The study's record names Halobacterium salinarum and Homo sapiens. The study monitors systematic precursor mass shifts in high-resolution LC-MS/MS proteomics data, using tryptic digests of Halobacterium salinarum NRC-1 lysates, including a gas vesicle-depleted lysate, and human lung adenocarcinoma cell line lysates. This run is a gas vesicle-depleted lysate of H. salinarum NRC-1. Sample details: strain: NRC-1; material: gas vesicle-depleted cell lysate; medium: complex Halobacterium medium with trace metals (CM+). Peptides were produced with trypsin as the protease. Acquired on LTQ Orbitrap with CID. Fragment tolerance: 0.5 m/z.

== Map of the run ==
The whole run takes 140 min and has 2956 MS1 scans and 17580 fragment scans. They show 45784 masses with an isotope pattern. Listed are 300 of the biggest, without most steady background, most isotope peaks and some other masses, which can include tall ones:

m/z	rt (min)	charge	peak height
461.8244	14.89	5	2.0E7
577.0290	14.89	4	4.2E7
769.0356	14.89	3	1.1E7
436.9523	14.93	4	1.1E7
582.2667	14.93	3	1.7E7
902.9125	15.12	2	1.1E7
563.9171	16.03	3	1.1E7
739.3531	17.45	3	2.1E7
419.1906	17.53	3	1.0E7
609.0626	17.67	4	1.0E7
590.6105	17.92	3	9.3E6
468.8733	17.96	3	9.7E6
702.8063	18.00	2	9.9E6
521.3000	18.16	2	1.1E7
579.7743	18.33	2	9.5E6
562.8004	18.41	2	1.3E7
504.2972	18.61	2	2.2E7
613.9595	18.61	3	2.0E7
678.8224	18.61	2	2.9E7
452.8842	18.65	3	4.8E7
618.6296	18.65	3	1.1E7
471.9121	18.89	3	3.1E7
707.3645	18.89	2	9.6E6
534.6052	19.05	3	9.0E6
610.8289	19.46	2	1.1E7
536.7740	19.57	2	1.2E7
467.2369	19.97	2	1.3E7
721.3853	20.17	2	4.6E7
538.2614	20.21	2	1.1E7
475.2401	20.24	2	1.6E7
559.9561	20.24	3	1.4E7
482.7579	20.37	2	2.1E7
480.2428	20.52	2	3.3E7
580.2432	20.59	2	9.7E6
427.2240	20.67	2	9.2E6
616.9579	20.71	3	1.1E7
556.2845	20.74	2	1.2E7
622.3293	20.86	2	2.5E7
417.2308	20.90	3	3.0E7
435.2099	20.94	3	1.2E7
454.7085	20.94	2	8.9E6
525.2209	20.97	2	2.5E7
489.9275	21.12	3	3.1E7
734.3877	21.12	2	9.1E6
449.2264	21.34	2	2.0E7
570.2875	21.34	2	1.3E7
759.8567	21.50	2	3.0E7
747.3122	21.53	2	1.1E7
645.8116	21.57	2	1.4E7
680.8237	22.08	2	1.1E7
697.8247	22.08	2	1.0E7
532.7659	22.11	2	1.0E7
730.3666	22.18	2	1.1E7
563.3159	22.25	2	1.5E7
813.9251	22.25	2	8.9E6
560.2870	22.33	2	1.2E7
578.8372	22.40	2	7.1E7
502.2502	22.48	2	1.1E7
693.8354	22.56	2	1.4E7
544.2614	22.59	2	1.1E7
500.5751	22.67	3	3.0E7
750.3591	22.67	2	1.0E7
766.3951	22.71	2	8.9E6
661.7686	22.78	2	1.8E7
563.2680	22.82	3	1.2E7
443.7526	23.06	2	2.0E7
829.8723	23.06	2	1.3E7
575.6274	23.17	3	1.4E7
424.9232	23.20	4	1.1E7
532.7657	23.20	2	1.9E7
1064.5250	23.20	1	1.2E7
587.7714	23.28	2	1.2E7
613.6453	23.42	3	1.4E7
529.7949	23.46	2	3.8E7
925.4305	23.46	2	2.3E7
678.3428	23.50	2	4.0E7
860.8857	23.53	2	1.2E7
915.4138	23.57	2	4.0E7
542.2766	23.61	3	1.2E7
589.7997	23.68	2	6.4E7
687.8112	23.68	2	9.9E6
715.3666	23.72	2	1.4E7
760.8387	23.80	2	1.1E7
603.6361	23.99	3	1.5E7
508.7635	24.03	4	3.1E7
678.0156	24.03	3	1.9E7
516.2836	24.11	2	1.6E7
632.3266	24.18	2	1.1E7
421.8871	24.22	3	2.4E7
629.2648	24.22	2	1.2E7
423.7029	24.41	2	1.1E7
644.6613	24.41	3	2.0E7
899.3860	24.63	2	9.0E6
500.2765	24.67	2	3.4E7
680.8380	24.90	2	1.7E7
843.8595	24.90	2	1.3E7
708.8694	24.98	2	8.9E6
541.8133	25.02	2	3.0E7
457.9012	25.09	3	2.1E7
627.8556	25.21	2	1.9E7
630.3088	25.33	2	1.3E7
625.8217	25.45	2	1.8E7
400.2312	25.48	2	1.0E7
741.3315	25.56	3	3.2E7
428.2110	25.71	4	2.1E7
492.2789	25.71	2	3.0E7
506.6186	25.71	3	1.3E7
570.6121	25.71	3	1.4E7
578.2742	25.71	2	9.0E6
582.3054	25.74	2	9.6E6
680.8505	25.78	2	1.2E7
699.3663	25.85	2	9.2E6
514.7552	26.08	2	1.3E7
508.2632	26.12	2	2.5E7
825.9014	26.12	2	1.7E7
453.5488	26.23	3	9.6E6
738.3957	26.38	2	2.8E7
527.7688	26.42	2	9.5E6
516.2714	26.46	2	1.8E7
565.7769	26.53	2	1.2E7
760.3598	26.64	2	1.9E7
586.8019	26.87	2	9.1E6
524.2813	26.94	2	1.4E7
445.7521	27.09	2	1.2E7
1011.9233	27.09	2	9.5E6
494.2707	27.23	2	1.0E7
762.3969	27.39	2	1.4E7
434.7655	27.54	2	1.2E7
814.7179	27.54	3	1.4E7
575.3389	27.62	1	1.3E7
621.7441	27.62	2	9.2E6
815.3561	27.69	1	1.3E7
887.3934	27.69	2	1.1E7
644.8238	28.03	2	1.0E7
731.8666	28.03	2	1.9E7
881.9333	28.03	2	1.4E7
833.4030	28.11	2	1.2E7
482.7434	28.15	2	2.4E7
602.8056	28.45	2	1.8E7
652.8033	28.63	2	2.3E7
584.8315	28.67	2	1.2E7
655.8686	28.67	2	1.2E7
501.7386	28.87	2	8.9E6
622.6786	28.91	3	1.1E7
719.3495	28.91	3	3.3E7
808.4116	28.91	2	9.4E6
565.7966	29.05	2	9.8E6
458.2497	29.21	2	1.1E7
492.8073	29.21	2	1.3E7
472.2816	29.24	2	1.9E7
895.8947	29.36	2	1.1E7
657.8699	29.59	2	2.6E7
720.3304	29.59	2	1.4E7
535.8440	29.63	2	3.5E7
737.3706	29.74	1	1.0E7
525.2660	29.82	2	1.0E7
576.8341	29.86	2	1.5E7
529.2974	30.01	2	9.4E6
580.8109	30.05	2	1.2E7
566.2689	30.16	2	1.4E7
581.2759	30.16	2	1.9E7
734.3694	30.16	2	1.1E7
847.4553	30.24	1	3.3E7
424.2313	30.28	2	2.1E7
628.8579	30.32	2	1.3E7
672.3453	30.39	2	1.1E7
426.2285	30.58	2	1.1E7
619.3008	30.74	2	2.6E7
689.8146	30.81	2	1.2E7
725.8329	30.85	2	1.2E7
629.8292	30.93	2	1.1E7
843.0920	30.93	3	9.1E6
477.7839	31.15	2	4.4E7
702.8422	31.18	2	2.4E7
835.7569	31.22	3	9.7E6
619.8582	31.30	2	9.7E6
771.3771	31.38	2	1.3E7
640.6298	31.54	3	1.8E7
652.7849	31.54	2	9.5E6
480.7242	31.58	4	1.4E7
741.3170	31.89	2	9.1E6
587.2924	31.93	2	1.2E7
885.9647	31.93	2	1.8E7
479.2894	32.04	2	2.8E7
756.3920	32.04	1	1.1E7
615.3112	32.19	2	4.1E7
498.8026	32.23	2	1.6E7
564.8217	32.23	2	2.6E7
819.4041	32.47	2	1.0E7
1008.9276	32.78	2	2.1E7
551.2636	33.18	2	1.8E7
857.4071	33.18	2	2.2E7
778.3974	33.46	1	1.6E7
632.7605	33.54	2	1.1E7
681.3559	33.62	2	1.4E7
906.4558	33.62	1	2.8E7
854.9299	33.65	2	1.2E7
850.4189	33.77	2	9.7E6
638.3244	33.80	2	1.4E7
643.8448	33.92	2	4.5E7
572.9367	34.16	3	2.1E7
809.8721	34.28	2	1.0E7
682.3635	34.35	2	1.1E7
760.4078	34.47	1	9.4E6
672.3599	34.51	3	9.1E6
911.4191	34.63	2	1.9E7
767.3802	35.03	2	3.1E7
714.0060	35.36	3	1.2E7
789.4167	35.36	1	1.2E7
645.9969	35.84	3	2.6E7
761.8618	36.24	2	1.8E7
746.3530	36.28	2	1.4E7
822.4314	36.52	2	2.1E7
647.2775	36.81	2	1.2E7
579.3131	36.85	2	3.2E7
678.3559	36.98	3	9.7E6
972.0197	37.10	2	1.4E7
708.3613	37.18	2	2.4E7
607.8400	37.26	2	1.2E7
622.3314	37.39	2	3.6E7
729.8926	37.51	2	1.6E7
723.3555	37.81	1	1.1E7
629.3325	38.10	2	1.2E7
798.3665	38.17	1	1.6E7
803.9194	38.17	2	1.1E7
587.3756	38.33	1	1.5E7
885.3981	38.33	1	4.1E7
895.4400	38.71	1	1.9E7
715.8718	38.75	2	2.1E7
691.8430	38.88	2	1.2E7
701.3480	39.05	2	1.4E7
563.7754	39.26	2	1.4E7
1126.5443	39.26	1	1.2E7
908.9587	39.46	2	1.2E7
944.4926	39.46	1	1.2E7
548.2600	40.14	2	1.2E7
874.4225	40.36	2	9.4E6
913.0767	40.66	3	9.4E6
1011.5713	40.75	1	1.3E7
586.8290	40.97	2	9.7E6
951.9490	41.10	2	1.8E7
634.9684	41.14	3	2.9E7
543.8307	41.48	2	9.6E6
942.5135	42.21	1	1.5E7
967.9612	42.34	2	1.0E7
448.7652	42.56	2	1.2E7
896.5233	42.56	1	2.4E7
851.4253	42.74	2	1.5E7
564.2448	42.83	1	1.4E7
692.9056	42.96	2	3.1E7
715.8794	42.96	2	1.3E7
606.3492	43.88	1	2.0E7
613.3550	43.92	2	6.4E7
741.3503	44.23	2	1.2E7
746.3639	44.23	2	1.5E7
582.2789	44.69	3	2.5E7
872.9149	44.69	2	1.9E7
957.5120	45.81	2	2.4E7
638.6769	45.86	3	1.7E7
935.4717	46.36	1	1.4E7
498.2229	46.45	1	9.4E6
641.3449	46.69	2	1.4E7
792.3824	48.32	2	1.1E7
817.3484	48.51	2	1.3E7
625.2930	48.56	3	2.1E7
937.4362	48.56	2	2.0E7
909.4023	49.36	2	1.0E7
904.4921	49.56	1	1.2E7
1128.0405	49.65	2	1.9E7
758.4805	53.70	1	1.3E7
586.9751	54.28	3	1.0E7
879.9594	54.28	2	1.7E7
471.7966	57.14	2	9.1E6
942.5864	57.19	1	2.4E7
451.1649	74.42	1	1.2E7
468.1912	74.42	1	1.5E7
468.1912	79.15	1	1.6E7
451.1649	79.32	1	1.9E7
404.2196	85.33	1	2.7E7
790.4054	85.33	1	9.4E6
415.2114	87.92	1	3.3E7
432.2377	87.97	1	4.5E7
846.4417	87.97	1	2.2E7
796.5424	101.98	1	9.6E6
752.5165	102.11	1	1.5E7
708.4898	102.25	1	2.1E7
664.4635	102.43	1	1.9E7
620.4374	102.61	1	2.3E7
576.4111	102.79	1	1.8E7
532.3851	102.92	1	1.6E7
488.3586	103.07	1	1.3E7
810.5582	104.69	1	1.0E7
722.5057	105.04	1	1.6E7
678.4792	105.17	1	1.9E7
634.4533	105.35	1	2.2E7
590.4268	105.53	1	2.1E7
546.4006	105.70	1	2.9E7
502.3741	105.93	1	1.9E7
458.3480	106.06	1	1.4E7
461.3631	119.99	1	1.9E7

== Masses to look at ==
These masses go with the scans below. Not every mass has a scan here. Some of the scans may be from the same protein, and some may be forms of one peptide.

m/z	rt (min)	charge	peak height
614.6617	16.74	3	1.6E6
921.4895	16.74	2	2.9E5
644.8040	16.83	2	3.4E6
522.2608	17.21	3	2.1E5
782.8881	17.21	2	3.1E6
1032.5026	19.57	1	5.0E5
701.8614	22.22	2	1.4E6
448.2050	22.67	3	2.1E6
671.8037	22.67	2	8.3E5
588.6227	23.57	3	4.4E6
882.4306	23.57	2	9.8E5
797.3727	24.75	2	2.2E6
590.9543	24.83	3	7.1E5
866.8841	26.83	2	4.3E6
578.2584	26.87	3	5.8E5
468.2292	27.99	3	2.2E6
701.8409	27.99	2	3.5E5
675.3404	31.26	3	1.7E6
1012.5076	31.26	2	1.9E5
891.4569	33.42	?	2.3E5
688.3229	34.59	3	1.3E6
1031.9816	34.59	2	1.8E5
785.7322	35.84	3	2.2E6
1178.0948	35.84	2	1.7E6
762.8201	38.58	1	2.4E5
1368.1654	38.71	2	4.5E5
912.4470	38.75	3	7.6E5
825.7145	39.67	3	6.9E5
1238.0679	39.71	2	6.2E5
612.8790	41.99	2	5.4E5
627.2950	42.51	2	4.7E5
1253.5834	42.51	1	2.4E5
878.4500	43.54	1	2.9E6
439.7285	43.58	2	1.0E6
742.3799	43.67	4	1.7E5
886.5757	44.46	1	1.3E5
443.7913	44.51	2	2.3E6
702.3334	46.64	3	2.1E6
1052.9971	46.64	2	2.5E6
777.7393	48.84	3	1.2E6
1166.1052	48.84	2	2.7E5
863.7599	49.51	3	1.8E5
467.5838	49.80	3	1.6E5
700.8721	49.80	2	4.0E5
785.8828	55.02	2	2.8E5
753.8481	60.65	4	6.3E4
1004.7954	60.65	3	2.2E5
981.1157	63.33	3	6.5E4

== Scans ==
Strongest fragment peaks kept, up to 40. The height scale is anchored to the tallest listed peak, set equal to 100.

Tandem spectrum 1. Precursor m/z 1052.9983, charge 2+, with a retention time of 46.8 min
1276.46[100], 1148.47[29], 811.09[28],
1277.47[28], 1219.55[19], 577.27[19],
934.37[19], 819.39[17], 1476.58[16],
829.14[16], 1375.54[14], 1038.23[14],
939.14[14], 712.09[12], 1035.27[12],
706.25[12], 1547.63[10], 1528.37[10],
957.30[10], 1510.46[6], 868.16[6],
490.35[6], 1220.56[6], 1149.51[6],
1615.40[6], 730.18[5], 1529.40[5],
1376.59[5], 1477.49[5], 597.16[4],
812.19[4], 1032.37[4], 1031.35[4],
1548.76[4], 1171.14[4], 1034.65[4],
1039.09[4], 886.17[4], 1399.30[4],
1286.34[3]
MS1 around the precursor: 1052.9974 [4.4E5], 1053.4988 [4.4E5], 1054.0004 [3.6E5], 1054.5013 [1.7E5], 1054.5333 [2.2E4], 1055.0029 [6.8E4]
Ranked matches:
#1 VDDVEATVGAVDDLESSLDR (0.99)
Peak assignments: y4 (490.35) | y5 (577.27) | y6 (706.25) | y7 (819.39) | y8 (934.37) | y10 (1148.47) | y11 (1219.55) | y12 (1276.46) | y13 (1375.54) | y14 (1476.58) | y15 (1547.63) | b7 (730.18) | b8 (829.14) | b9 (886.17) | b10 (957.30) | b13 (1286.34) | y9-H2O (1031.35) | y9-NH3 (1032.37) | b7-H2O (712.09) | b9-H2O (868.16) | b15-H2O (1510.46) | y10 iso1 (1149.51) | y11 iso1 (1220.56) | y12 iso1 (1277.47) | y13 iso1 (1376.59) | y14 iso1 (1477.49) | y15 iso1 (1548.76)

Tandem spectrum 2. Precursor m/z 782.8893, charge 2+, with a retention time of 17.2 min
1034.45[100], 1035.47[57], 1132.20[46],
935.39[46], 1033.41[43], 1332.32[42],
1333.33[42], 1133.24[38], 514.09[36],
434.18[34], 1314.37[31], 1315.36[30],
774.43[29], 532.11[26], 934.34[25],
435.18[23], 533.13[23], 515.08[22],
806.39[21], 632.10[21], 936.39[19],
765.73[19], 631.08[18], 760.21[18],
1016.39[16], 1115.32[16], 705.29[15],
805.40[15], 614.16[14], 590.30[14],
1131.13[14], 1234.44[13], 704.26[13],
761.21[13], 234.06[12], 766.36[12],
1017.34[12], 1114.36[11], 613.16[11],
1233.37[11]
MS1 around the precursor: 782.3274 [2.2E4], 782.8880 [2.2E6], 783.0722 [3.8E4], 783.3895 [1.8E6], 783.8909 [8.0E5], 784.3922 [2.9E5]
Ranked matches:
#1 SDETVVETNGVTVSK (0.99)
Peak assignments: y2 (234.06) | y4 (434.18) | y6 (590.30) | y7 (704.26) | y8 (805.40) | y9 (934.34) | y10 (1033.41) | b5 (532.11) | b6 (631.08) | b7 (760.21) | y10-NH3 (1016.39) | b5-H2O (514.09) | b6-H2O (613.16) | b6-NH3 (614.16) | b11-NH3 (1114.36) | y10-NH3 iso1 (1017.34)

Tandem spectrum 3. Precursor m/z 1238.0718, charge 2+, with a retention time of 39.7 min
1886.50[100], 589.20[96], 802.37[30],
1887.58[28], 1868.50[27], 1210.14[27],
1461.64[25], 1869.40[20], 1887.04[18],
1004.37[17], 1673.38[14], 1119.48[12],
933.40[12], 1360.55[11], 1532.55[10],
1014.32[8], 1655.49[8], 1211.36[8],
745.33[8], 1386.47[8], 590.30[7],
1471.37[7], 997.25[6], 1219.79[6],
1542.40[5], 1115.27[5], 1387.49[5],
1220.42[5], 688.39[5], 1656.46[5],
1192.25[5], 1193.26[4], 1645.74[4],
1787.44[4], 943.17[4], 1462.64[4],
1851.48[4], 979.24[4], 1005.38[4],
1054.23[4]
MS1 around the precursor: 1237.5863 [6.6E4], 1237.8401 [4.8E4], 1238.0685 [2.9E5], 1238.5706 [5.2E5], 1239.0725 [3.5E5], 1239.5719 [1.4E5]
Ranked matches:
#1 NDAVADEDLATIQDAMGGVPESTR (0.90)
Peak assignments: y5 (589.20) | y6 (688.39) | y7 (745.33) | y8 (802.37) | y9 (933.40) | y10 (1004.37) | y11 (1119.48) | y13 (1360.55) | y14 (1461.64) | y15 (1532.55) | b9 (943.17) | b10 (1014.32) | b11 (1115.27) | b14 (1471.37) | b15 (1542.40) | b16 (1673.38) | b18 (1787.44) | b19 (1886.50) | b10-NH3 (997.25) | b16-H2O (1655.49) | y5 iso1 (590.30) | y10 iso1 (1005.38) | y14 iso1 (1462.64)

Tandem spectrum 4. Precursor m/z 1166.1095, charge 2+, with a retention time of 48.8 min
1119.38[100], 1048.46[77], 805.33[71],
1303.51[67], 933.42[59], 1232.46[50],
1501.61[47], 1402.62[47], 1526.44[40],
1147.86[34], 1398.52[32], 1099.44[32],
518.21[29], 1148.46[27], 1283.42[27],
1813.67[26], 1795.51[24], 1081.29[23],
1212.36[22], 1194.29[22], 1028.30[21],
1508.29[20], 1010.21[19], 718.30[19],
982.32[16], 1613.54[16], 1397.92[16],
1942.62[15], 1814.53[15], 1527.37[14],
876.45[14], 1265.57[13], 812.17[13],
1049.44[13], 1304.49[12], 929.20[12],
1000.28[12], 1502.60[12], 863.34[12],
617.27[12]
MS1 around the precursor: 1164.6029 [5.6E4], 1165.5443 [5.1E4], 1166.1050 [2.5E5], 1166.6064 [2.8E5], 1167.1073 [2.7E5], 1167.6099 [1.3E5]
Ranked matches:
#1 LLSDSGASVVVALADGASTVEDVR (0.99)
Peak assignments: y4 (518.21) | y5 (617.27) | y6 (718.30) | y7 (805.33) | y8 (876.45) | y9 (933.42) | y10 (1048.46) | y11 (1119.38) | y12 (1232.46) | y13 (1303.51) | y14 (1402.62) | y15 (1501.61) | b10 (929.20) | b11 (1028.30) | b12 (1099.44) | b13 (1212.36) | b14 (1283.42) | b15 (1398.52) | b17 (1526.44) | b18 (1613.54) | b20 (1813.67) | b21 (1942.62) | b9-H2O (812.17) | b11-H2O (1010.21) | b12-H2O (1081.29) | b14-H2O (1265.57) | a11 or y21-H2O^2 (1000.28) | y10 iso1 (1049.44) | y13 iso1 (1304.49) | y15 iso1 (1502.60) | b17 iso1 (1527.37) | b20 iso1 (1814.53)

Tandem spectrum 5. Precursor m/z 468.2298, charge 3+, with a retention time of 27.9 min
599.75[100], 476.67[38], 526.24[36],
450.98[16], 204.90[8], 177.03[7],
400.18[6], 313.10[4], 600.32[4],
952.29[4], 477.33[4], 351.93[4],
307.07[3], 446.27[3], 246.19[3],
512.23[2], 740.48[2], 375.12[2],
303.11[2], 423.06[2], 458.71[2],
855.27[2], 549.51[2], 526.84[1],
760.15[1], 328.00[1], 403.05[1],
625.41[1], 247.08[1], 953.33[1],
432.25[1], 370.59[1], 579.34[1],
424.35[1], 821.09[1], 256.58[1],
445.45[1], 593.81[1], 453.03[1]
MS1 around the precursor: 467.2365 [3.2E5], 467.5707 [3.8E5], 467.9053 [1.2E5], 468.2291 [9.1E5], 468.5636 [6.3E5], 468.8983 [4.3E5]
Ranked matches:
#1 GFFVPDDIHEAR (0.99)
Peak assignments: y2 (246.19) | y3 (375.12) | y4 (512.23) | y5^2 (313.10) | y6 (740.48) | y8 (952.29) | y8^2 (476.67) | y9^2 (526.24) | y10^2 (599.75) | y10^3 (400.18) | b2 (204.90) | b3 (351.93) | b4 (450.98) | b8^2 (446.27) | a2 (177.03) | y8 iso1 (953.33)

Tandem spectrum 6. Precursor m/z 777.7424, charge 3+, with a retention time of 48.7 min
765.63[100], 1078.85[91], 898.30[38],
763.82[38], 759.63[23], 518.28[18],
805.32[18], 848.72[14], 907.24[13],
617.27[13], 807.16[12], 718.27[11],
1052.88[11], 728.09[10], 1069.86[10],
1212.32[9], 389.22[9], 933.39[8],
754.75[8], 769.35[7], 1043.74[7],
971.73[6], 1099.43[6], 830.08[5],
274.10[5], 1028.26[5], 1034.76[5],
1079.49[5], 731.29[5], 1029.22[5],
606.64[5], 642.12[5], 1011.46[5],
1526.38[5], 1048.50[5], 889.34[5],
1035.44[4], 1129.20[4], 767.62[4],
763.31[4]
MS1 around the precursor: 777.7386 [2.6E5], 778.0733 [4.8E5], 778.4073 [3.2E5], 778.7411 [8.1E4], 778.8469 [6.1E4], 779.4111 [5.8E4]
Same neutral mass as scan 4, at another charge and at about the same time. The peaks in common include scan 4's b12, b13, y4, y5, y6, y7, y9 and y10.
Ranked matches:
#1 LLSDSGASVVVALADGASTVEDVR (0.99)
Peak assignments: y2 (274.10) | y3 (389.22) | y4 (518.28) | y5 (617.27) | y6 (718.27) | y7 (805.32) | y9 (933.39) | y10 (1048.50) | y22^2 (1052.88) | b8 (731.29) | b12 (1099.43) | b13 (1212.32) | b13^2 (606.64) | b16^2 (728.09) | b17^2 (763.82) | b18^2 (807.16) | b20^2 (907.24) | b23^2 (1078.85) | b17-H2O^2 (754.75) | b19-H2O^2 (848.72) | b20-H2O^2 (898.30) | b23-H2O^2 (1069.86)

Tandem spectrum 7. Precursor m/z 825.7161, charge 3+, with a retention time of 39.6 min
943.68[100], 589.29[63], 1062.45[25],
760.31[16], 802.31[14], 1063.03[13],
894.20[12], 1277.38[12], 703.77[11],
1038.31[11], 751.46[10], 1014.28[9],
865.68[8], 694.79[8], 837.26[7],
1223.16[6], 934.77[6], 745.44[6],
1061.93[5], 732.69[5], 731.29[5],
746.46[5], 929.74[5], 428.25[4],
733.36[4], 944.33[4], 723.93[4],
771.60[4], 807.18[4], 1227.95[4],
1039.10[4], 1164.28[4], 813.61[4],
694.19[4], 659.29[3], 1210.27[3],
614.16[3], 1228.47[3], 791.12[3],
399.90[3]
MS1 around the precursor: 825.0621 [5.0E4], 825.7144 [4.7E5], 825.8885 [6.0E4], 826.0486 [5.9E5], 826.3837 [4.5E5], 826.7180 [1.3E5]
The same neutral mass as scan 3, in a different charge state and at about the same time. Shared peaks include scan 3's b10, y5, y7 and y8.
Ranked matches:
#1 NDAVADEDLATIQDAMGGVPESTR (0.90)
Peak assignments: y5 (589.29) | y7 (745.44) | y8 (802.31) | y14^2 (731.29) | y20^2 (1038.31) | b10 (1014.28) | b12 (1228.47) | b17^2 (865.68) | b18^2 (894.20) | b19^2 or b9 (943.68)

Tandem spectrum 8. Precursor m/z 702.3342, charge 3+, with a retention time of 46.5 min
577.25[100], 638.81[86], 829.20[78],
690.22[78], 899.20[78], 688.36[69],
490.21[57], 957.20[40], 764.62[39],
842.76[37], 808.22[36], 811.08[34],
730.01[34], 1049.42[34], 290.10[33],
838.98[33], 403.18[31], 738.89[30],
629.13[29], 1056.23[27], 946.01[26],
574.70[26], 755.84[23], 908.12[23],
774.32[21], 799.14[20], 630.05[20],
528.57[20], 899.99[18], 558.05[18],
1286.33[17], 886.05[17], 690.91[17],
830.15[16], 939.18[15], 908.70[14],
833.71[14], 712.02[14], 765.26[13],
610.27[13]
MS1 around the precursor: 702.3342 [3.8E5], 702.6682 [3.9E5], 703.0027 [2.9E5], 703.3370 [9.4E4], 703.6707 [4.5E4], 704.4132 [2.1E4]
The same neutral mass as scan 1, in a different charge state and at about the same time. Shared peaks include that scan's b8, b13, y4 and y5.
Ranked matches:
#1 VDDVEATVGAVDDLESSLDR (0.99)
Peak assignments: y2 (290.10) | y3 (403.18) | y4 (490.21) | y5 (577.25) | y9 (1049.42) | y10^2 (574.70) | y11^2 (610.27) | y12^2 (638.81) | y13^2 (688.36) | y14^2 (738.89) | y15^2 (774.32) | y16^2 (838.98) | y18^2 (946.01) | b5 (558.05) | b6 (629.13) | b8 (829.20) | b11 (1056.23) | b11^2 (528.57) | b13 (1286.33) | b15^2 (764.62) | b16^2 (808.22) | b18^2 (908.12) | b15-H2O^2 (755.84) | b17-H2O^2 (842.76) | b7 or y14-H2O^2 (730.01) | b10 or b19-H2O^2 (957.20) | b8 iso1 (830.15)

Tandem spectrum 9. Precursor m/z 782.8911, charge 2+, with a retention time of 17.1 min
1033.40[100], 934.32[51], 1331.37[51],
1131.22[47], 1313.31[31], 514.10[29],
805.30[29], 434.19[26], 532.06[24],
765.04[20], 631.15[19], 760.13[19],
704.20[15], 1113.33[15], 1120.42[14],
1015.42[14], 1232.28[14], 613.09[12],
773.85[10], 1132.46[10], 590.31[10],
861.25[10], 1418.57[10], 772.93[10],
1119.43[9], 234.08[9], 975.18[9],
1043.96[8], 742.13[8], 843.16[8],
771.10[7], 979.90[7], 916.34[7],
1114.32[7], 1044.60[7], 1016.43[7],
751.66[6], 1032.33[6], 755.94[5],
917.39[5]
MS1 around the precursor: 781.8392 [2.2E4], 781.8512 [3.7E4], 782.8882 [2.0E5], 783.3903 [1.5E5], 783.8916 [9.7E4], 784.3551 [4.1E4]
The same precursor as scan 2 and at about the same time. Recurring here: scan 2's b7, y2, y4, y6, y7, y8, y9 and y10.
Ranked matches:
#1 SDETVVETNGVTVSK (0.99)
Peak assignments: y2 (234.08) | y4 (434.19) | y6 (590.31) | y7 (704.20) | y8 (805.30) | y9 (934.32) | y10 (1033.40) | y11 (1132.46) | b5 (532.06) | b6 (631.15) | b7 (760.13) | b8 (861.25) | b9 (975.18) | b10 (1032.33) | b11 (1131.22) | b12 (1232.28) | b13 (1331.37) | b14 (1418.57) | y9-H2O (916.34) | y10-H2O (1015.42) | b5-H2O (514.10) | b6-H2O (613.09) | b7-H2O (742.13) | b8-H2O (843.16) | b11-H2O (1113.33) | parent-H2O^2 (773.85)

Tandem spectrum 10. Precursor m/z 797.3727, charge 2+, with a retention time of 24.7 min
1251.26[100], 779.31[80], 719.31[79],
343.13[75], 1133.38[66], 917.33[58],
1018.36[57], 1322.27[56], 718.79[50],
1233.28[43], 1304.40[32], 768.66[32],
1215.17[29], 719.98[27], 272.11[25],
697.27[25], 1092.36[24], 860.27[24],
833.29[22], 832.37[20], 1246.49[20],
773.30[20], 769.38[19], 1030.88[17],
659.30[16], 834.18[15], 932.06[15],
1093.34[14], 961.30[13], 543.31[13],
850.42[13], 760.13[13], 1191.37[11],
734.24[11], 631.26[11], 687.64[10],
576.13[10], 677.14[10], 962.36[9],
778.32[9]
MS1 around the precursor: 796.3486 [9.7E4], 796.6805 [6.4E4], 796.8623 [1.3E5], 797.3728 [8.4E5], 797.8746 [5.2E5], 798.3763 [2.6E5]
Ranked matches:
#1 EAFLDTGSDDTVAPR (0.99)
Peak assignments: y2 (272.11) | y3 (343.13) | y5 (543.31) | y7 (773.30) | y8 (860.27) | y9 (917.33) | y10 (1018.36) | y11 (1133.38) | y12 (1246.49) | y13^2 (697.27) | b5 (576.13) | b6 (677.14) | b7 (734.24) | b6-H2O (659.30) | b13-H2O (1304.40)

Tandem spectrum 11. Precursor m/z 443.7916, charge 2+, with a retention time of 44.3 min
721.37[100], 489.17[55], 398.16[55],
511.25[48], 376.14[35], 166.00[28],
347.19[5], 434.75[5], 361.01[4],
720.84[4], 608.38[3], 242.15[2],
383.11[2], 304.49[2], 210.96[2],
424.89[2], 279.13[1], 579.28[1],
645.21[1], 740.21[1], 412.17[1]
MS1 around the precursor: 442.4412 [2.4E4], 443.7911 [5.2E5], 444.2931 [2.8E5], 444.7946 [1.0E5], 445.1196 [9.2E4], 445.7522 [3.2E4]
Ranked matches:
#1 KIGVLPLF (0.99)
Peak assignments: y1 (166.00) | y2 (279.13) | y3 (376.14) | y4 (489.17) | b2 (242.15) | b4 (398.16) | b5 (511.25) | b6 (608.38) | b7 (721.37) | parent-H2O^2 (434.75)

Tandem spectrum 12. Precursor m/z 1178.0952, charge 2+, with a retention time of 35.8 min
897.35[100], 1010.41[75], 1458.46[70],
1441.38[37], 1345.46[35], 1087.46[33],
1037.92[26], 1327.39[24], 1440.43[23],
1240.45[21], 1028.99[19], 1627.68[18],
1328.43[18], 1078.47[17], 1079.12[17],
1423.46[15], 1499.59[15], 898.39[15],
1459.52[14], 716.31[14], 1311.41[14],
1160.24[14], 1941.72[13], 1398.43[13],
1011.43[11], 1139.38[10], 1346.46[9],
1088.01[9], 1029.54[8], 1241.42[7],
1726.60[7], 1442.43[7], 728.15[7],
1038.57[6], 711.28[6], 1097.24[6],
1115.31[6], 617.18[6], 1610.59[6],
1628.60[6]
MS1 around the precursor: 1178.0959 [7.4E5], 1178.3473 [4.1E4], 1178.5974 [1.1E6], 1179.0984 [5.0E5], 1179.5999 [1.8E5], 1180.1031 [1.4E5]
Ranked matches:
#1 SNLVTNVQTSATELPDHPAVVY (0.99)
Peak assignments: y8 (897.35) | y9 (1010.41) | y10 (1139.38) | y11 (1240.45) | y12 (1311.41) | y13 (1398.43) | y14 (1499.59) | y15 (1627.68) | y16 (1726.60) | y18 (1941.72) | b7 (728.15) | b11 (1115.31) | b13 (1345.46) | b14 (1458.46) | b20^2 (1037.92) | b21^2 (1087.46) | y15-NH3 (1610.59) | b7-NH3 (711.28) | b11-H2O (1097.24) | b13-H2O (1327.39) | b14-H2O (1440.43) | y8 iso1 (898.39) | y9 iso1 (1011.43) | y11 iso1 (1241.42) | b13 iso1 (1346.46) | b14 iso1 (1459.52) | y15 iso1 (1628.60)

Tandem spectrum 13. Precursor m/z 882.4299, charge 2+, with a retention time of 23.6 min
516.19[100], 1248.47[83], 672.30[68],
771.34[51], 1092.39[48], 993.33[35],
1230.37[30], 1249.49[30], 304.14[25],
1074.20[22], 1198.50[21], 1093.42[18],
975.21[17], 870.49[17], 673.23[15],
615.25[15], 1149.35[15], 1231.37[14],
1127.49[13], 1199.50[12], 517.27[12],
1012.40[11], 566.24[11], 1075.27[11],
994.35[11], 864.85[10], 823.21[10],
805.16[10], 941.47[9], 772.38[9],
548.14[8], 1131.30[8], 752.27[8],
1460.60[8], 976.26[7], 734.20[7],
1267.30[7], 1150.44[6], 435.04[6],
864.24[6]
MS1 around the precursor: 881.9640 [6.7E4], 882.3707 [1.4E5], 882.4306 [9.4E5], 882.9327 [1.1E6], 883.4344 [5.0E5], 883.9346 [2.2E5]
Ranked matches:
#1 EHDAIADAAVVGVPDER (0.99)
Peak assignments: y2 (304.14) | y4 (516.19) | y5 (615.25) | y6 (672.30) | y7 (771.34) | y8 (870.49) | y9 (941.47) | y10 (1012.40) | y11 (1127.49) | y12 (1198.50) | b5 (566.24) | b7 (752.27) | b8 (823.21) | b10 (993.33) | b11 (1092.39) | b12 (1149.35) | b13 (1248.47) | b15 (1460.60) | b4-H2O (435.04) | b5-H2O (548.14) | b7-H2O (734.20) | y4 iso1 (517.27) | y6 iso1 (673.23) | y7 iso1 (772.38) | b10 iso1 (994.35) | b11 iso1 (1093.42) | b12 iso1 (1150.44) | y12 iso1 (1199.50) | b13 iso1 (1249.49)

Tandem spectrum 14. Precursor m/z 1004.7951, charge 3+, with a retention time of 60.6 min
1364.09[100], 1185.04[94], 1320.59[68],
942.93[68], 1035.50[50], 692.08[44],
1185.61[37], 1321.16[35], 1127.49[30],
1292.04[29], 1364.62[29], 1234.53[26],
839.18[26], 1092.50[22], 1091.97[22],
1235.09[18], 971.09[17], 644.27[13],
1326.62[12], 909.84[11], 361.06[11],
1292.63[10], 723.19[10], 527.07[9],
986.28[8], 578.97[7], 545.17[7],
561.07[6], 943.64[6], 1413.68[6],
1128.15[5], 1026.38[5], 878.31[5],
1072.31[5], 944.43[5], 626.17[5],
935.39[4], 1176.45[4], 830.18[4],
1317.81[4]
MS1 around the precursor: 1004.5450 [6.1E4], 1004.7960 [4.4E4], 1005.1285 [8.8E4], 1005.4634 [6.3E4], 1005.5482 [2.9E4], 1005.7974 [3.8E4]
Ranked matches:
#1 ADVSGDVDALEADVAELSEHVDAIDDWR (0.90)
Peak assignments: y2 (361.06) | y15^2 (878.31) | y17^2 (971.09) | y18^2 (1035.50) | y19^2 (1092.50) | y20^2 (1127.49) | y21^2 (1185.04) | y22^2 (1234.53) | y23^2 (1292.04) | y24^2 (1320.59) | y25^2 (1364.09) | y25^3 (909.84) | y26^2 (1413.68) | y26^3 (942.93) | b6 (545.17) | b7 (644.27) | b9 (830.18) | b11 (1072.31) | b26^2 (1326.62) | y18-H2O^2 (1026.38) | b6-H2O (527.07) | b7-H2O (626.17) | b26-H2O^2 (1317.81)

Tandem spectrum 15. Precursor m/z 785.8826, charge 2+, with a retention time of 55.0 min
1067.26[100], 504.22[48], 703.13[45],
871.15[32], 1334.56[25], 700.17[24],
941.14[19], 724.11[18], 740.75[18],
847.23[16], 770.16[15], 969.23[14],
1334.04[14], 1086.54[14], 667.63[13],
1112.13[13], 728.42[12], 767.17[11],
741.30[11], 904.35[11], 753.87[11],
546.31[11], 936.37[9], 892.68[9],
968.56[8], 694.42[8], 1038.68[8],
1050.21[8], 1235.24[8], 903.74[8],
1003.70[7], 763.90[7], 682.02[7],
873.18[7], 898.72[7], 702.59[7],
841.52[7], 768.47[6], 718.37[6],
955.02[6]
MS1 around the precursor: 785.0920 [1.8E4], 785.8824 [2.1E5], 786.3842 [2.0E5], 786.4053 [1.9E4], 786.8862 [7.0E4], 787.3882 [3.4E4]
Ranked matches:
#1 FFNAEDFPVPAVAF (0.90)
Peak assignments: y5 (504.22) | y7 (700.17) | y8 (847.23) | b6 (724.11) | b7 (871.15) | b9 (1067.26) | b11 (1235.24) | b12 (1334.56) | b9-NH3 (1050.21)

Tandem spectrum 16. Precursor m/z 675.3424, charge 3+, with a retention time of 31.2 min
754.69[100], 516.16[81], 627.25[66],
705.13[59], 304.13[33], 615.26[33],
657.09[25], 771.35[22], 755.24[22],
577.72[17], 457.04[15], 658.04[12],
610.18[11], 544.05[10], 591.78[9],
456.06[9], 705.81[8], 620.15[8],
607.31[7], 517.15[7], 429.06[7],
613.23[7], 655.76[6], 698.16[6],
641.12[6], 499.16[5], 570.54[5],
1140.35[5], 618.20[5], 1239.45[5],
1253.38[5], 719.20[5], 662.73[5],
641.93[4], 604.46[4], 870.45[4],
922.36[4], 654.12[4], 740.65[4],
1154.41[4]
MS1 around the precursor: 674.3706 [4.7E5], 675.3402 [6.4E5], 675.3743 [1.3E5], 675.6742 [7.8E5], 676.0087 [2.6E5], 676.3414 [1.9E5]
Relative to scan 13, this peptide measures about 260.16 Da heavier. Recurring here: scan 13's y2, y4, y5, y7 and y8. Moved by the same mass: scan 13's b10 to 1253.38 (b12 here).
Ranked matches:
#1 LFEHDAIADAAVVGVPDER (0.90)
Peak assignments: y2 (304.13) | y4 (516.16) | y5 (615.26) | y7 (771.35) | y8 (870.45) | b11 (1154.41) | b11^2 (577.72) | b12 (1253.38) | b12^2 (627.25) | b14^2 (705.13) | b15^2 (754.69) | y4 iso1 (517.15)

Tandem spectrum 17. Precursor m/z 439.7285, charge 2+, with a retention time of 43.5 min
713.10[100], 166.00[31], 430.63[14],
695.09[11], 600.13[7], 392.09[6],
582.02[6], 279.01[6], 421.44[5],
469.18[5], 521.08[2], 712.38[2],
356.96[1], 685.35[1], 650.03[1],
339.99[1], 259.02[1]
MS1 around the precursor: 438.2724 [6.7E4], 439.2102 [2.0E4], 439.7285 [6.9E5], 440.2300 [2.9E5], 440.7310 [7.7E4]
Ranked matches:
#1 EVEELLF (0.99)
Peak assignments: y1 (166.00) | y2 (279.01) | y3 (392.09) | b5 (600.13) | b6 (713.10) | b3-H2O (339.99) | b4-H2O (469.18) | b5-H2O (582.02) | b6-H2O (695.09) | parent-H2O^2 (430.63)

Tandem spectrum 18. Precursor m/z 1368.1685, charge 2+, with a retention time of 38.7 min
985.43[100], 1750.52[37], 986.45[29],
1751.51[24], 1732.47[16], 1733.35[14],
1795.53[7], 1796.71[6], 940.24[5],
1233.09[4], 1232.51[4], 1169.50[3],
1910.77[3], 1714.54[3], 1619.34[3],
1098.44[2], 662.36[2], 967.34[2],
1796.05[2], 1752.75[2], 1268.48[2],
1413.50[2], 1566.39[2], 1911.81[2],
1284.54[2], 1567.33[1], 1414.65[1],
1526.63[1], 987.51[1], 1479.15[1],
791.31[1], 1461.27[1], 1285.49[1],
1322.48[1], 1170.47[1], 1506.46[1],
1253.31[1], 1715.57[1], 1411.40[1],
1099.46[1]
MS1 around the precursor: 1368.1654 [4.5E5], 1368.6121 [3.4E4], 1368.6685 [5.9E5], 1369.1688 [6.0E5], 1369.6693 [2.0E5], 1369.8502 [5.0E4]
Ranked matches:
#1 LSAPEIDVDGPDIEDAIPPESSDVVR (0.90)
Peak assignments: y6 (662.36) | y7 (791.31) | y9 (985.43) | y10 (1098.44) | y11 (1169.50) | y12 (1284.54) | y17 (1795.53) | y18 (1910.77) | y23^2 (1233.09) | b9 (940.24) | b13 (1322.48) | b17 (1750.52) | y9-H2O (967.34) | b17-H2O (1732.47) | y9 iso1 (986.45) | y10 iso1 (1099.46) | y11 iso1 (1170.47) | y12 iso1 (1285.49) | b17-H2O iso1 (1733.35) | b17 iso1 (1751.51) | y18 iso1 (1911.81)

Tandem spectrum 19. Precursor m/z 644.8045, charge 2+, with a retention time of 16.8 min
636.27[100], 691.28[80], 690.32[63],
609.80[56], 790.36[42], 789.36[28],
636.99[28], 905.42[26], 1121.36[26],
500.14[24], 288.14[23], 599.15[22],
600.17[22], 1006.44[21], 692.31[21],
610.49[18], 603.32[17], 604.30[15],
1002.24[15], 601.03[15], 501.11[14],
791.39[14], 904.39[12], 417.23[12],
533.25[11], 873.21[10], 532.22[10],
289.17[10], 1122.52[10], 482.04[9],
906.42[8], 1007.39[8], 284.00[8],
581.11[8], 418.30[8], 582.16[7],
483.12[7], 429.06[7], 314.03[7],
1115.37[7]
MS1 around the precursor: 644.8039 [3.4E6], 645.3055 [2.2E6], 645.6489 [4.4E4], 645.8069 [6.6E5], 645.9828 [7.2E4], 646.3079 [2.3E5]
Ranked matches:
#1 APDTDVSADEIR (0.99)
Peak assignments: y2 (288.14) | y3 (417.23) | y4 (532.22) | y5 (603.32) | y6 (690.32) | y7 (789.36) | y8 (904.39) | b3 (284.00) | b5 (500.14) | b6 (599.15) | b5-H2O (482.04) | b6-H2O (581.11)

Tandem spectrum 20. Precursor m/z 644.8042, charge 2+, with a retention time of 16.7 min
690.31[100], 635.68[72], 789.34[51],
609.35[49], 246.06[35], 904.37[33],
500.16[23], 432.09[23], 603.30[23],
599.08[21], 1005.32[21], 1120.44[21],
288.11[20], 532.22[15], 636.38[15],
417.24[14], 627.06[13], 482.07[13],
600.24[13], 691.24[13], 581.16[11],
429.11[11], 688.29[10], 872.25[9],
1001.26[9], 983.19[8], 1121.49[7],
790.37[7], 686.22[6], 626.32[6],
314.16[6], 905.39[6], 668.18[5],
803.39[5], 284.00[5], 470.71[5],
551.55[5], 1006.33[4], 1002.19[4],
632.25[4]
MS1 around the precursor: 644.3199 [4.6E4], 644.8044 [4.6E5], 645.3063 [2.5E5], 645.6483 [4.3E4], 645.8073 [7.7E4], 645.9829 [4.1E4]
The same precursor as scan 19 and at about the same time. The peaks in common include that scan's b6, y2, y3, y4, y5, y6, y7 and y8.
Ranked matches:
#1 APDTDVSADEIR (0.99)
Peak assignments: y2 (288.11) | y3 (417.24) | y4 (532.22) | y5 (603.30) | y6 (690.31) | y7 (789.34) | y8 (904.37) | y9 (1005.32) | y10 (1120.44) | y11^2 (609.35) | b3 (284.00) | b5 (500.16) | b6 (599.08) | b7 (686.22) | b9 (872.25) | b10 (1001.26) | b5-H2O (482.07) | b6-H2O (581.16) | b7-H2O (668.18) | b10-H2O (983.19) | parent-H2O^2 (635.68) | y6 iso1 (691.24) | y7 iso1 (790.37) | y8 iso1 (905.39) | b10 iso1 (1002.19) | y9 iso1 (1006.33) | y10 iso1 (1121.49)

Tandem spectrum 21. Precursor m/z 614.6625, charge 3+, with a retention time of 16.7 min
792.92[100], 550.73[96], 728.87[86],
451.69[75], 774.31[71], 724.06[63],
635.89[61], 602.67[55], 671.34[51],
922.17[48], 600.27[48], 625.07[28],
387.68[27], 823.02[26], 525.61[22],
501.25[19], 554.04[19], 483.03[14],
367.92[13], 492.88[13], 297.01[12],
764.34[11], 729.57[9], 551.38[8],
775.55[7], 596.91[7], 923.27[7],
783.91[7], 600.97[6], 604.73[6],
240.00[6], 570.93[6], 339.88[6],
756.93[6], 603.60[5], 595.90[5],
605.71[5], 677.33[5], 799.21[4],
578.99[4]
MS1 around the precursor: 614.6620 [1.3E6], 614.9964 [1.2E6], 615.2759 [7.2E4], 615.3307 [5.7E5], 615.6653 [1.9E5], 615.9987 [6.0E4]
Ranked matches:
#1 EQGADAAVVVKPSGSASIR (0.99)
Peak assignments: y7 (677.33) | y8 (774.31) | y8^2 (387.68) | y9^2 (451.69) | y11^2 (550.73) | y12^2 (600.27) | y13^2 (635.89) | y14^2 (671.34) | y15^2 (728.87) | y16^2 (764.34) | y17^2 (792.92) | y17-H2O^2 (783.91) | b2-H2O (240.00) | b3-H2O (297.01) | b5 or y10^2 (501.25)

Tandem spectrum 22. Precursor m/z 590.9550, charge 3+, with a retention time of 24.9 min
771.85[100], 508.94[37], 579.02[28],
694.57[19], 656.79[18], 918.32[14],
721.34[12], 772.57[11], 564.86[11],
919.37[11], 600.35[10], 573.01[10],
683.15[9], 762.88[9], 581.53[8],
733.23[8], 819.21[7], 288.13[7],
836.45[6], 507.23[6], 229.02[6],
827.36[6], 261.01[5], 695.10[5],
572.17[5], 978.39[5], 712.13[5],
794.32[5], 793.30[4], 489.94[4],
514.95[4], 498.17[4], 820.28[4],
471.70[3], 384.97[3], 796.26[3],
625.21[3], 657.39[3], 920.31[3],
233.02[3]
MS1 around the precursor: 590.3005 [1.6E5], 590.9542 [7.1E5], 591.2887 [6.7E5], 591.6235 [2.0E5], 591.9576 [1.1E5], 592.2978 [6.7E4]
Ranked matches:
#1 VETELADATEHASELR (0.99)
Peak assignments: y2 (288.13) | y8^2 (471.70) | y9^2 (507.23) | y10^2 (564.86) | y11^2 (600.35) | y12^2 (656.79) | y13^2 (721.34) | y14^2 (771.85) | y15^2 (836.45) | b2 (229.02) | b5 (572.17) | y14-H2O^2 (762.88) | y14-H2O^3 (508.94)

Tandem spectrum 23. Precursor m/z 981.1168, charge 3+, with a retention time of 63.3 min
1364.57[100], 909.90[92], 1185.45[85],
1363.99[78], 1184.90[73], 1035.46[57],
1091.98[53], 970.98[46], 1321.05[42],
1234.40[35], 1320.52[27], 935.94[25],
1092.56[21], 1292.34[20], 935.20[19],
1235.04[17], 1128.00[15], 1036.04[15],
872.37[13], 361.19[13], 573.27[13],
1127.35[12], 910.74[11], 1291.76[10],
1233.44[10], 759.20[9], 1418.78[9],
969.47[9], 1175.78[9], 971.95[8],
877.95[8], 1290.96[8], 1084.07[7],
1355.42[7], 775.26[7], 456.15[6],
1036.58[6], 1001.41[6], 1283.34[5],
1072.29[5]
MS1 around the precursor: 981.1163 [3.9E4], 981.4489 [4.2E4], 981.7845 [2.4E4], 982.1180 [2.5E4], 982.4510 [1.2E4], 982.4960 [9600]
Relative to scan 14, this peptide measures about 71.03 Da lighter. The peaks in common include that scan's y17^2, y18^2, y21^2, y22^2, y23^2, y24^2, y25^2 and y25^3. Moved by the same mass, divided by the ion's charge: that scan's b7 to 573.27 (b6 here), b9 to 759.20 (b8 here), b11 to 1001.41 (b10 here), b26^2 to 1290.96 (b25^2 here), y20^2 to 1091.98 (y19^2 here).
Ranked matches:
#1 DVSGDVDALEADVAELSEHVDAIDDWR (0.99)
Peak assignments: y2 (361.19) | y6 (775.26) | y15^2 (877.95) | y16^2 (935.20) | y17^2 (970.98) | y18^2 (1035.46) | y19^2 (1091.98) | y20^2 (1128.00) | y21^2 (1185.45) | y22^2 (1234.40) | y23^2 (1292.34) | y24^2 (1321.05) | y25^2 (1364.57) | y25^3 (909.90) | b6 (573.27) | b8 (759.20) | b9 (872.37) | b10 (1001.41) | b11 (1072.29) | b21^2 (1084.07) | b24^2 (1233.44) | b25^2 (1290.96) | b5-H2O (456.15)

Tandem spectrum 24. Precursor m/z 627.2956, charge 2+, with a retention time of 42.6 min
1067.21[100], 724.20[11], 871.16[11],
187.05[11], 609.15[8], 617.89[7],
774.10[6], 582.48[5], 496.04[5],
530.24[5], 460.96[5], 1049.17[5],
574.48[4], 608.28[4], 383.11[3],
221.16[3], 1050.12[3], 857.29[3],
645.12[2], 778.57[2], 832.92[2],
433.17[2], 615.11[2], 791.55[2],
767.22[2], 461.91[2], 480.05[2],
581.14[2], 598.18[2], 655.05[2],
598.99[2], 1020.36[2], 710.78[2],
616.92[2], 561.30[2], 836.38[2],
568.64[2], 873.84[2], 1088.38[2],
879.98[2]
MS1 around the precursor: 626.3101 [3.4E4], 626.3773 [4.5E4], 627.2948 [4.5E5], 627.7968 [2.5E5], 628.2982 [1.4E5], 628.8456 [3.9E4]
Against scan 15, the neutral mass is about 317.17 Da lighter. Shared peaks include that scan's b6, b7 and b9. Moved by the same mass: that scan's y5 to 187.05 (y2 here), y7 to 383.11 (y4 here), y8 to 530.24 (y5 here).
Ranked matches:
#1 FFNAEDFPVPA (0.99)
Peak assignments: y2 (187.05) | y4 (383.11) | y5 (530.24) | y6 (645.12) | y7 (774.10) | b5 (609.15) | b6 (724.20) | b7 (871.16) | b9 (1067.21) | b9-H2O (1049.17) | b9-H2O iso1 (1050.12)

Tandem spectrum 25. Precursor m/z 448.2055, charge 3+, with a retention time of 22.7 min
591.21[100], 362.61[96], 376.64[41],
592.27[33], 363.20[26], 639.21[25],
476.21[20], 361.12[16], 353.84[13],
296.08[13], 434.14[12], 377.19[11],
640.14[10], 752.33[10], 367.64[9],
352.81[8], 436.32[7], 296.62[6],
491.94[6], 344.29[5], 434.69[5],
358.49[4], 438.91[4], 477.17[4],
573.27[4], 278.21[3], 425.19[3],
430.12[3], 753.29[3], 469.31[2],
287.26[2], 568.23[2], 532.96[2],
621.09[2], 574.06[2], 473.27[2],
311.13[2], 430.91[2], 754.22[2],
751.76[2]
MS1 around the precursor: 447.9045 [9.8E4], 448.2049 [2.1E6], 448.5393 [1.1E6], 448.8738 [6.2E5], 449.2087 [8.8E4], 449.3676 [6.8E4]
Ranked matches:
#1 SEHVDAIDDWR (0.99)
Peak assignments: y2 (361.12) | y3 (476.21) | y4 (591.21) | y4^2 (296.08) | y5^2 (352.81) | b5 (568.23) | b6 (639.21) | b7 (752.33) | b7^2 (376.64) | b8^2 (434.14) | y4-H2O (573.27) | b7-H2O^2 (367.64) | y3 iso1 (477.17) | y4 iso1 (592.27) | b6 iso1 (640.14) | b7 iso1 (753.29)

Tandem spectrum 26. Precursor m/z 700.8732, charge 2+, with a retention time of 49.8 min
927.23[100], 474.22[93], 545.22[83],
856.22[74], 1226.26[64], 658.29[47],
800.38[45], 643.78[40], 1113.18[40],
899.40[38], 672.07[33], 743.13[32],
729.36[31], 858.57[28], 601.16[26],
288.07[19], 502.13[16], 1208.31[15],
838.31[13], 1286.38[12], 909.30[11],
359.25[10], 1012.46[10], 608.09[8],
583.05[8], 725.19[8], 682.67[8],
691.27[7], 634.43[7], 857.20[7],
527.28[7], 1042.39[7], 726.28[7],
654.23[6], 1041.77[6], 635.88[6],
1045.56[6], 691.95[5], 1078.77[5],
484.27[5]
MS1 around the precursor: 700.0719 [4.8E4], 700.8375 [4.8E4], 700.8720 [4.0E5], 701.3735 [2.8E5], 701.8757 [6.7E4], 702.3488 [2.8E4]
Ranked matches:
#1 DGSEIVAALADAIR (0.99)
Peak assignments: y2 (288.07) | y3 (359.25) | y4 (474.22) | y5 (545.22) | y6 (658.29) | y7 (729.36) | y8 (800.38) | y9 (899.40) | y10 (1012.46) | y13^2 (643.78) | b5 (502.13) | b6 (601.16) | b7 (672.07) | b8 (743.13) | b9 (856.22) | b10 (927.23) | b11 (1042.39) | b12 (1113.18) | b13 (1226.26) | y5-H2O (527.28) | y13-H2O^2 (634.43) | b5-H2O (484.27) | b6-H2O (583.05) | b7-H2O (654.23) | b8-H2O (725.19) | b9-H2O (838.31) | b10-H2O (909.30) | b13-H2O (1208.31) | parent-H2O^2 (691.95) | b9 iso1 (857.20)

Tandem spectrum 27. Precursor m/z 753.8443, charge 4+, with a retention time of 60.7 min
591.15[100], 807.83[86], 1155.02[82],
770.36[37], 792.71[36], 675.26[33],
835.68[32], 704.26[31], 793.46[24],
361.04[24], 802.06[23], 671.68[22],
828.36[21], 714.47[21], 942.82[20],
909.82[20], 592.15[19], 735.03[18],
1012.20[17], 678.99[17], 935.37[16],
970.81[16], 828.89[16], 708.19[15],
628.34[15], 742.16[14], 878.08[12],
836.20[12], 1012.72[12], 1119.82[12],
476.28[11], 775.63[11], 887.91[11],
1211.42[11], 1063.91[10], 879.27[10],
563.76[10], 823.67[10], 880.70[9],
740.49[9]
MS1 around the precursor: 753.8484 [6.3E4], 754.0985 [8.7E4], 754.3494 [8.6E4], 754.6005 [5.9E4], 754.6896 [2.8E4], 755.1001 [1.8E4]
Same neutral mass as scan 14, at another charge and at about the same time. Shared peaks include that scan's y2, y15^2, y17^2, y25^3 and y26^3.
Ranked matches:
#1 ADVSGDVDALEADVAELSEHVDAIDDWR (0.90)
Peak assignments: y2 (361.04) | y3 (476.28) | y4 (591.15) | y5 (704.26) | y9^2 (563.76) | y10^2 (628.34) | y11^2 (671.68) | y13^2 (792.71) | y14^2 (828.36) | y15^2 (878.08) | y16^2 (935.37) | y17^2 (970.81) | y22^3 (823.67) | y25^3 (909.82) | y26^3 (942.82) | b17^2 (835.68) | b20^2 (1012.20) | b22^2 (1119.82) | b23^2 (1155.02) | b24^2 (1211.42) | b16-H2O^2 (770.36) | y4 iso1 (592.15)

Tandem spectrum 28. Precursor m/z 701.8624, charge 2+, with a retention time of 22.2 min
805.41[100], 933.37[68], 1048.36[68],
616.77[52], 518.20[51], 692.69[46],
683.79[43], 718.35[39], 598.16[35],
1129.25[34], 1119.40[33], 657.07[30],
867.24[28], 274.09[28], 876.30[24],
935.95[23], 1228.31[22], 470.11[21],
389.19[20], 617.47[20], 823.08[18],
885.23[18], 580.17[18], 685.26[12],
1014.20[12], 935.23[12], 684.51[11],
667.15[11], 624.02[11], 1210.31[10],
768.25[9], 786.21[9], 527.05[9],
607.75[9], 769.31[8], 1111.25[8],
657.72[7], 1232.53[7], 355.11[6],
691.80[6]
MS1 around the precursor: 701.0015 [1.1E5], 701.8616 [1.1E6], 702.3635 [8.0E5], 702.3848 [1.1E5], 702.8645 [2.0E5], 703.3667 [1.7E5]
Compared with scan 4, this peptide measures about 928.49 Da lighter. Shared peaks include scan 4's y4, y6, y7, y8, y9, y10, y11 and y12. Shifted by that mass: scan 4's b14 to 355.11 (b4 here), b15 to 470.11 (b5 here), b17 to 598.16 (b7 here), b18 to 685.26 (b8 here), b20 to 885.23 (b10 here).
Ranked matches:
#1 VALADGASTVEDVR (0.99)
Peak assignments: y2 (274.09) | y3 (389.19) | y4 (518.20) | y6 (718.35) | y7 (805.41) | y8 (876.30) | y9 (933.37) | y10 (1048.36) | y11 (1119.40) | y12 (1232.53) | y12^2 (616.77) | b4 (355.11) | b5 (470.11) | b6 (527.05) | b7 (598.16) | b8 (685.26) | b9 (786.21) | b10 (885.23) | b11 (1014.20) | b12 (1129.25) | b13 (1228.31) | y12-H2O^2 (607.75) | b7-H2O (580.17) | b8-H2O (667.15) | b9-H2O (768.25) | b10-H2O (867.24) | b12-H2O (1111.25) | parent-H2O^2 (692.69)

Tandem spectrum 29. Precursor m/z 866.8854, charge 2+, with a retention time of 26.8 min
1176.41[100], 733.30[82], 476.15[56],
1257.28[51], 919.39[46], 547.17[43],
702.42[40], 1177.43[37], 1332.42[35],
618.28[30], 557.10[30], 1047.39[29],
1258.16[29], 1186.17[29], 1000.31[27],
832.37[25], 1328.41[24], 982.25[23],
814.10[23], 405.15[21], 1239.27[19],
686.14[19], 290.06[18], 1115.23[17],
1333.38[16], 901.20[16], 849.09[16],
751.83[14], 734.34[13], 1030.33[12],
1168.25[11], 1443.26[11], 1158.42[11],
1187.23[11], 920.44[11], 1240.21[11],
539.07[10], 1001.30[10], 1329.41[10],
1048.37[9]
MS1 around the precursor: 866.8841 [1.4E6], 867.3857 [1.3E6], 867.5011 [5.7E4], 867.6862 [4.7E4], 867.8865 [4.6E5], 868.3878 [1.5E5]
Ranked matches:
#1 DDVAGVEQSVDAAADDR (0.99)
Peak assignments: y2 (290.06) | y3 (405.15) | y4 (476.15) | y5 (547.17) | y6 (618.28) | y7 (733.30) | y8 (832.37) | y9 (919.39) | y10 (1047.39) | y11 (1176.41) | y13 (1332.42) | y14^2 (702.42) | y15^2 (751.83) | b6 (557.10) | b7 (686.14) | b8 (814.10) | b9 (901.20) | b10 (1000.31) | b11 (1115.23) | b12 (1186.17) | b13 (1257.28) | b14 (1328.41) | y10-NH3 (1030.33) | b6-H2O (539.07) | b10-H2O (982.25) | y11-H2O or a12 (1158.42) | y7 iso1 (734.34) | y9 iso1 (920.44) | b10 iso1 (1001.30) | y10 iso1 (1048.37) | y11 iso1 (1177.43) | b12 iso1 (1187.23) | b13 iso1 (1258.16) | b14 iso1 (1329.41) | y13 iso1 (1333.38)

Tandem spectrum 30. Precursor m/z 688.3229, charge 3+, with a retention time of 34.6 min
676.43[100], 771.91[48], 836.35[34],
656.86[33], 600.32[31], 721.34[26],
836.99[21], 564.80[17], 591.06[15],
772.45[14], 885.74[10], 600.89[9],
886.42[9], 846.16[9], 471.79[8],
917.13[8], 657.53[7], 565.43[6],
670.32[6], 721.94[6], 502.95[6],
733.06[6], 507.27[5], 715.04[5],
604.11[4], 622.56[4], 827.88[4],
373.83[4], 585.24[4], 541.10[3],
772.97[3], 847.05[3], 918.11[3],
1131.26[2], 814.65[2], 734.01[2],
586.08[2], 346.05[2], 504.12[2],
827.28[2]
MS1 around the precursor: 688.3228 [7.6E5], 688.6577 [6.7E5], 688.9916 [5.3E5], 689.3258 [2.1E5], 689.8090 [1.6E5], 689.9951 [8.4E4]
Relative to scan 22, this peptide measures about 292.10 Da heavier. The peaks in common include that scan's y8^2, y9^2, y10^2, y11^2, y12^2, y13^2, y14^2 and y15^2.
Ranked matches:
#1 EYVETELADATEHASELR (0.99)
Peak assignments: y8^2 (471.79) | y9^2 (507.27) | y10^2 (564.80) | y11^2 (600.32) | y12^2 (656.86) | y13^2 (721.34) | y14^2 (771.91) | y15^2 (836.35) | y16^2 (885.74) | y16^3 (591.06) | b12^2 (676.43)

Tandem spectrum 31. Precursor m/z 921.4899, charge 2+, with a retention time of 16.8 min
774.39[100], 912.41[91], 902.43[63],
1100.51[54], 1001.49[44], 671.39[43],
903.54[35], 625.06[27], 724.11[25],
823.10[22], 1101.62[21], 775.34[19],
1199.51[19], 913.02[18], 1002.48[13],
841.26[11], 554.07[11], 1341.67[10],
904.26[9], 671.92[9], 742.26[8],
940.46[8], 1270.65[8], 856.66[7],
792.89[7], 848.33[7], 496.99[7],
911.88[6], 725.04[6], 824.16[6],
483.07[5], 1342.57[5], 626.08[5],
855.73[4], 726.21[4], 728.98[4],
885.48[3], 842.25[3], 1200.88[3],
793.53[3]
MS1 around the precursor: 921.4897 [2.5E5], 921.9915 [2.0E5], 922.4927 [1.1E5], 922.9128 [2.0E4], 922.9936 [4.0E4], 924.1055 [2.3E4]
The same neutral mass as scan 21, in a different charge state and at about the same time. The peaks in common include that scan's y8, y14^2, y15^2 and y17^2.
Ranked matches:
#1 EQGADAAVVVKPSGSASIR (0.99)
Peak assignments: y8 (774.39) | y9 (902.43) | y10 (1001.49) | y11 (1100.51) | y12 (1199.51) | y13 (1270.65) | y14 (1341.67) | y14^2 (671.39) | y15^2 (728.98) | y17^2 (792.89) | b8 (742.26) | b9 (841.26) | b10 (940.46) | y9-NH3 (885.48) | b5-H2O (483.07) | b6-H2O (554.07) | b7-H2O (625.06) | b8-H2O (724.11) | parent-H2O^2 (912.41) | b8-H2O iso1 (725.04) | y8 iso1 (775.34) | b9 iso1 (842.25) | y9 iso1 (903.54) | y10 iso1 (1002.48) | y11 iso1 (1101.62) | y14 iso1 (1342.57)

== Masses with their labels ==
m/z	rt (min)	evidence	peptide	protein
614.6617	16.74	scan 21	EQGADAAVVVKPSGSASIR	Recombinase RecJ (Q9HMJ1)
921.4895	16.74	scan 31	EQGADAAVVVKPSGSASIR	Recombinase RecJ (Q9HMJ1)
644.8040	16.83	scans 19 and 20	APDTDVSADEIR	acs3
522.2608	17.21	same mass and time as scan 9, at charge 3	SDETVVETNGVTVSK	Probable coiled coil protein (Q9HR60)
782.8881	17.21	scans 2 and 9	SDETVVETNGVTVSK	Probable coiled coil protein (Q9HR60)
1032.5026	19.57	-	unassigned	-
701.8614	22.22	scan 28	VALADGASTVEDVR	acs3
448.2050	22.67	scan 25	SEHVDAIDDWR	Probable coiled coil protein (Q9HR60)
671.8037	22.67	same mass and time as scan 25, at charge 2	SEHVDAIDDWR	Probable coiled coil protein (Q9HR60)
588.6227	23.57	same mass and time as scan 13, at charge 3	EHDAIADAAVVGVPDER	acs3
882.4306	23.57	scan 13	EHDAIADAAVVGVPDER	acs3
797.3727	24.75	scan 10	EAFLDTGSDDTVAPR	acs3
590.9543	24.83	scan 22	VETELADATEHASELR	Recombinase RecJ (Q9HMJ1)
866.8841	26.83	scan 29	DDVAGVEQSVDAAADDR	Probable coiled coil protein (Q9HR60)
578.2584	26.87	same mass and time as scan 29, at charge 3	DDVAGVEQSVDAAADDR	Probable coiled coil protein (Q9HR60)
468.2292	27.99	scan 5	GFFVPDDIHEAR	Recombinase RecJ (Q9HMJ1)
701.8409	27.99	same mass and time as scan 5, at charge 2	GFFVPDDIHEAR	Recombinase RecJ (Q9HMJ1)
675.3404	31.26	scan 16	LFEHDAIADAAVVGVPDER	acs3
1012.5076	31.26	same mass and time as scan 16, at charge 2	LFEHDAIADAAVVGVPDER	acs3
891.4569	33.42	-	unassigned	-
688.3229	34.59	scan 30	EYVETELADATEHASELR	Recombinase RecJ (Q9HMJ1)
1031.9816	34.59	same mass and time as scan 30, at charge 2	EYVETELADATEHASELR	Recombinase RecJ (Q9HMJ1)
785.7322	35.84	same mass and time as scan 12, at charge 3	SNLVTNVQTSATELPDHPAVVY	acs3
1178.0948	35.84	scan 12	SNLVTNVQTSATELPDHPAVVY	acs3
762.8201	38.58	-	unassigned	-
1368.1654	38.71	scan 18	LSAPEIDVDGPDIEDAIPPESSDVVR	Probable coiled coil protein (Q9HR60)
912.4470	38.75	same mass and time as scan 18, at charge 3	LSAPEIDVDGPDIEDAIPPESSDVVR	Probable coiled coil protein (Q9HR60)
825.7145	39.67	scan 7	NDAVADEDLATIQDAMGGVPESTR	Probable coiled coil protein (Q9HR60)
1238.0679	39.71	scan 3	NDAVADEDLATIQDAMGGVPESTR	Probable coiled coil protein (Q9HR60)
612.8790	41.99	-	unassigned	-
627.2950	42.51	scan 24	FFNAEDFPVPA	Probable coiled coil protein (Q9HR60)
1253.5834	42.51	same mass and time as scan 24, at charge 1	FFNAEDFPVPA	Probable coiled coil protein (Q9HR60)
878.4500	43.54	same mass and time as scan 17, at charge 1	EVEELLF	acs3
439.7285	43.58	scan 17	EVEELLF	acs3
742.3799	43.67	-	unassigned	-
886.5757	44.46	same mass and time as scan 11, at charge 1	KIGVLPLF	acs3
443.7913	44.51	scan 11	KIGVLPLF	acs3
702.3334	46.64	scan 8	VDDVEATVGAVDDLESSLDR	Probable coiled coil protein (Q9HR60)
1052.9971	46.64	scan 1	VDDVEATVGAVDDLESSLDR	Probable coiled coil protein (Q9HR60)
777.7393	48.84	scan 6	LLSDSGASVVVALADGASTVEDVR	acs3
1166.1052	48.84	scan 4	LLSDSGASVVVALADGASTVEDVR	acs3
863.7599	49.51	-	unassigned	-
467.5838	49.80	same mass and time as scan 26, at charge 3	DGSEIVAALADAIR	Probable coiled coil protein (Q9HR60)
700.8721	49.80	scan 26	DGSEIVAALADAIR	Probable coiled coil protein (Q9HR60)
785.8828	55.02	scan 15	FFNAEDFPVPAVAF	Probable coiled coil protein (Q9HR60)
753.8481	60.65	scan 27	ADVSGDVDALEADVAELSEHVDAIDDWR	Probable coiled coil protein (Q9HR60)
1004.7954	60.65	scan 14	ADVSGDVDALEADVAELSEHVDAIDDWR	Probable coiled coil protein (Q9HR60)
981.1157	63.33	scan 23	DVSGDVDALEADVAELSEHVDAIDDWR	Probable coiled coil protein (Q9HR60)

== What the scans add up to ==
- Scans 1, 2, 3, 7, 8, 9, 14, 15, 18, 23, 24, 25, 26, 27 and 29: 11 peptides of Probable coiled coil protein (VNG_0849C, Q9HR60). These scans cover residues 4-32, 108-133, 258-295, 348-364, 371-390 and 413-440 of its 449 residues.
- Scans 4, 6, 10, 11, 12, 13, 16, 17, 19, 20 and 28: 9 peptides of Acyl-CoA synthetase (acs3, B0R5D9). These scans cover residues 2-23, 94-117, 139-153, 202-209, 435-458 and 470-481 of its 521 residues.
- Scans 5, 21, 22, 30 and 31: 4 peptides of Recombinase RecJ (VNG_2519H, Q9HMJ1). These scans cover residues 23-34, 110-127 and 275-293 of its 360 residues.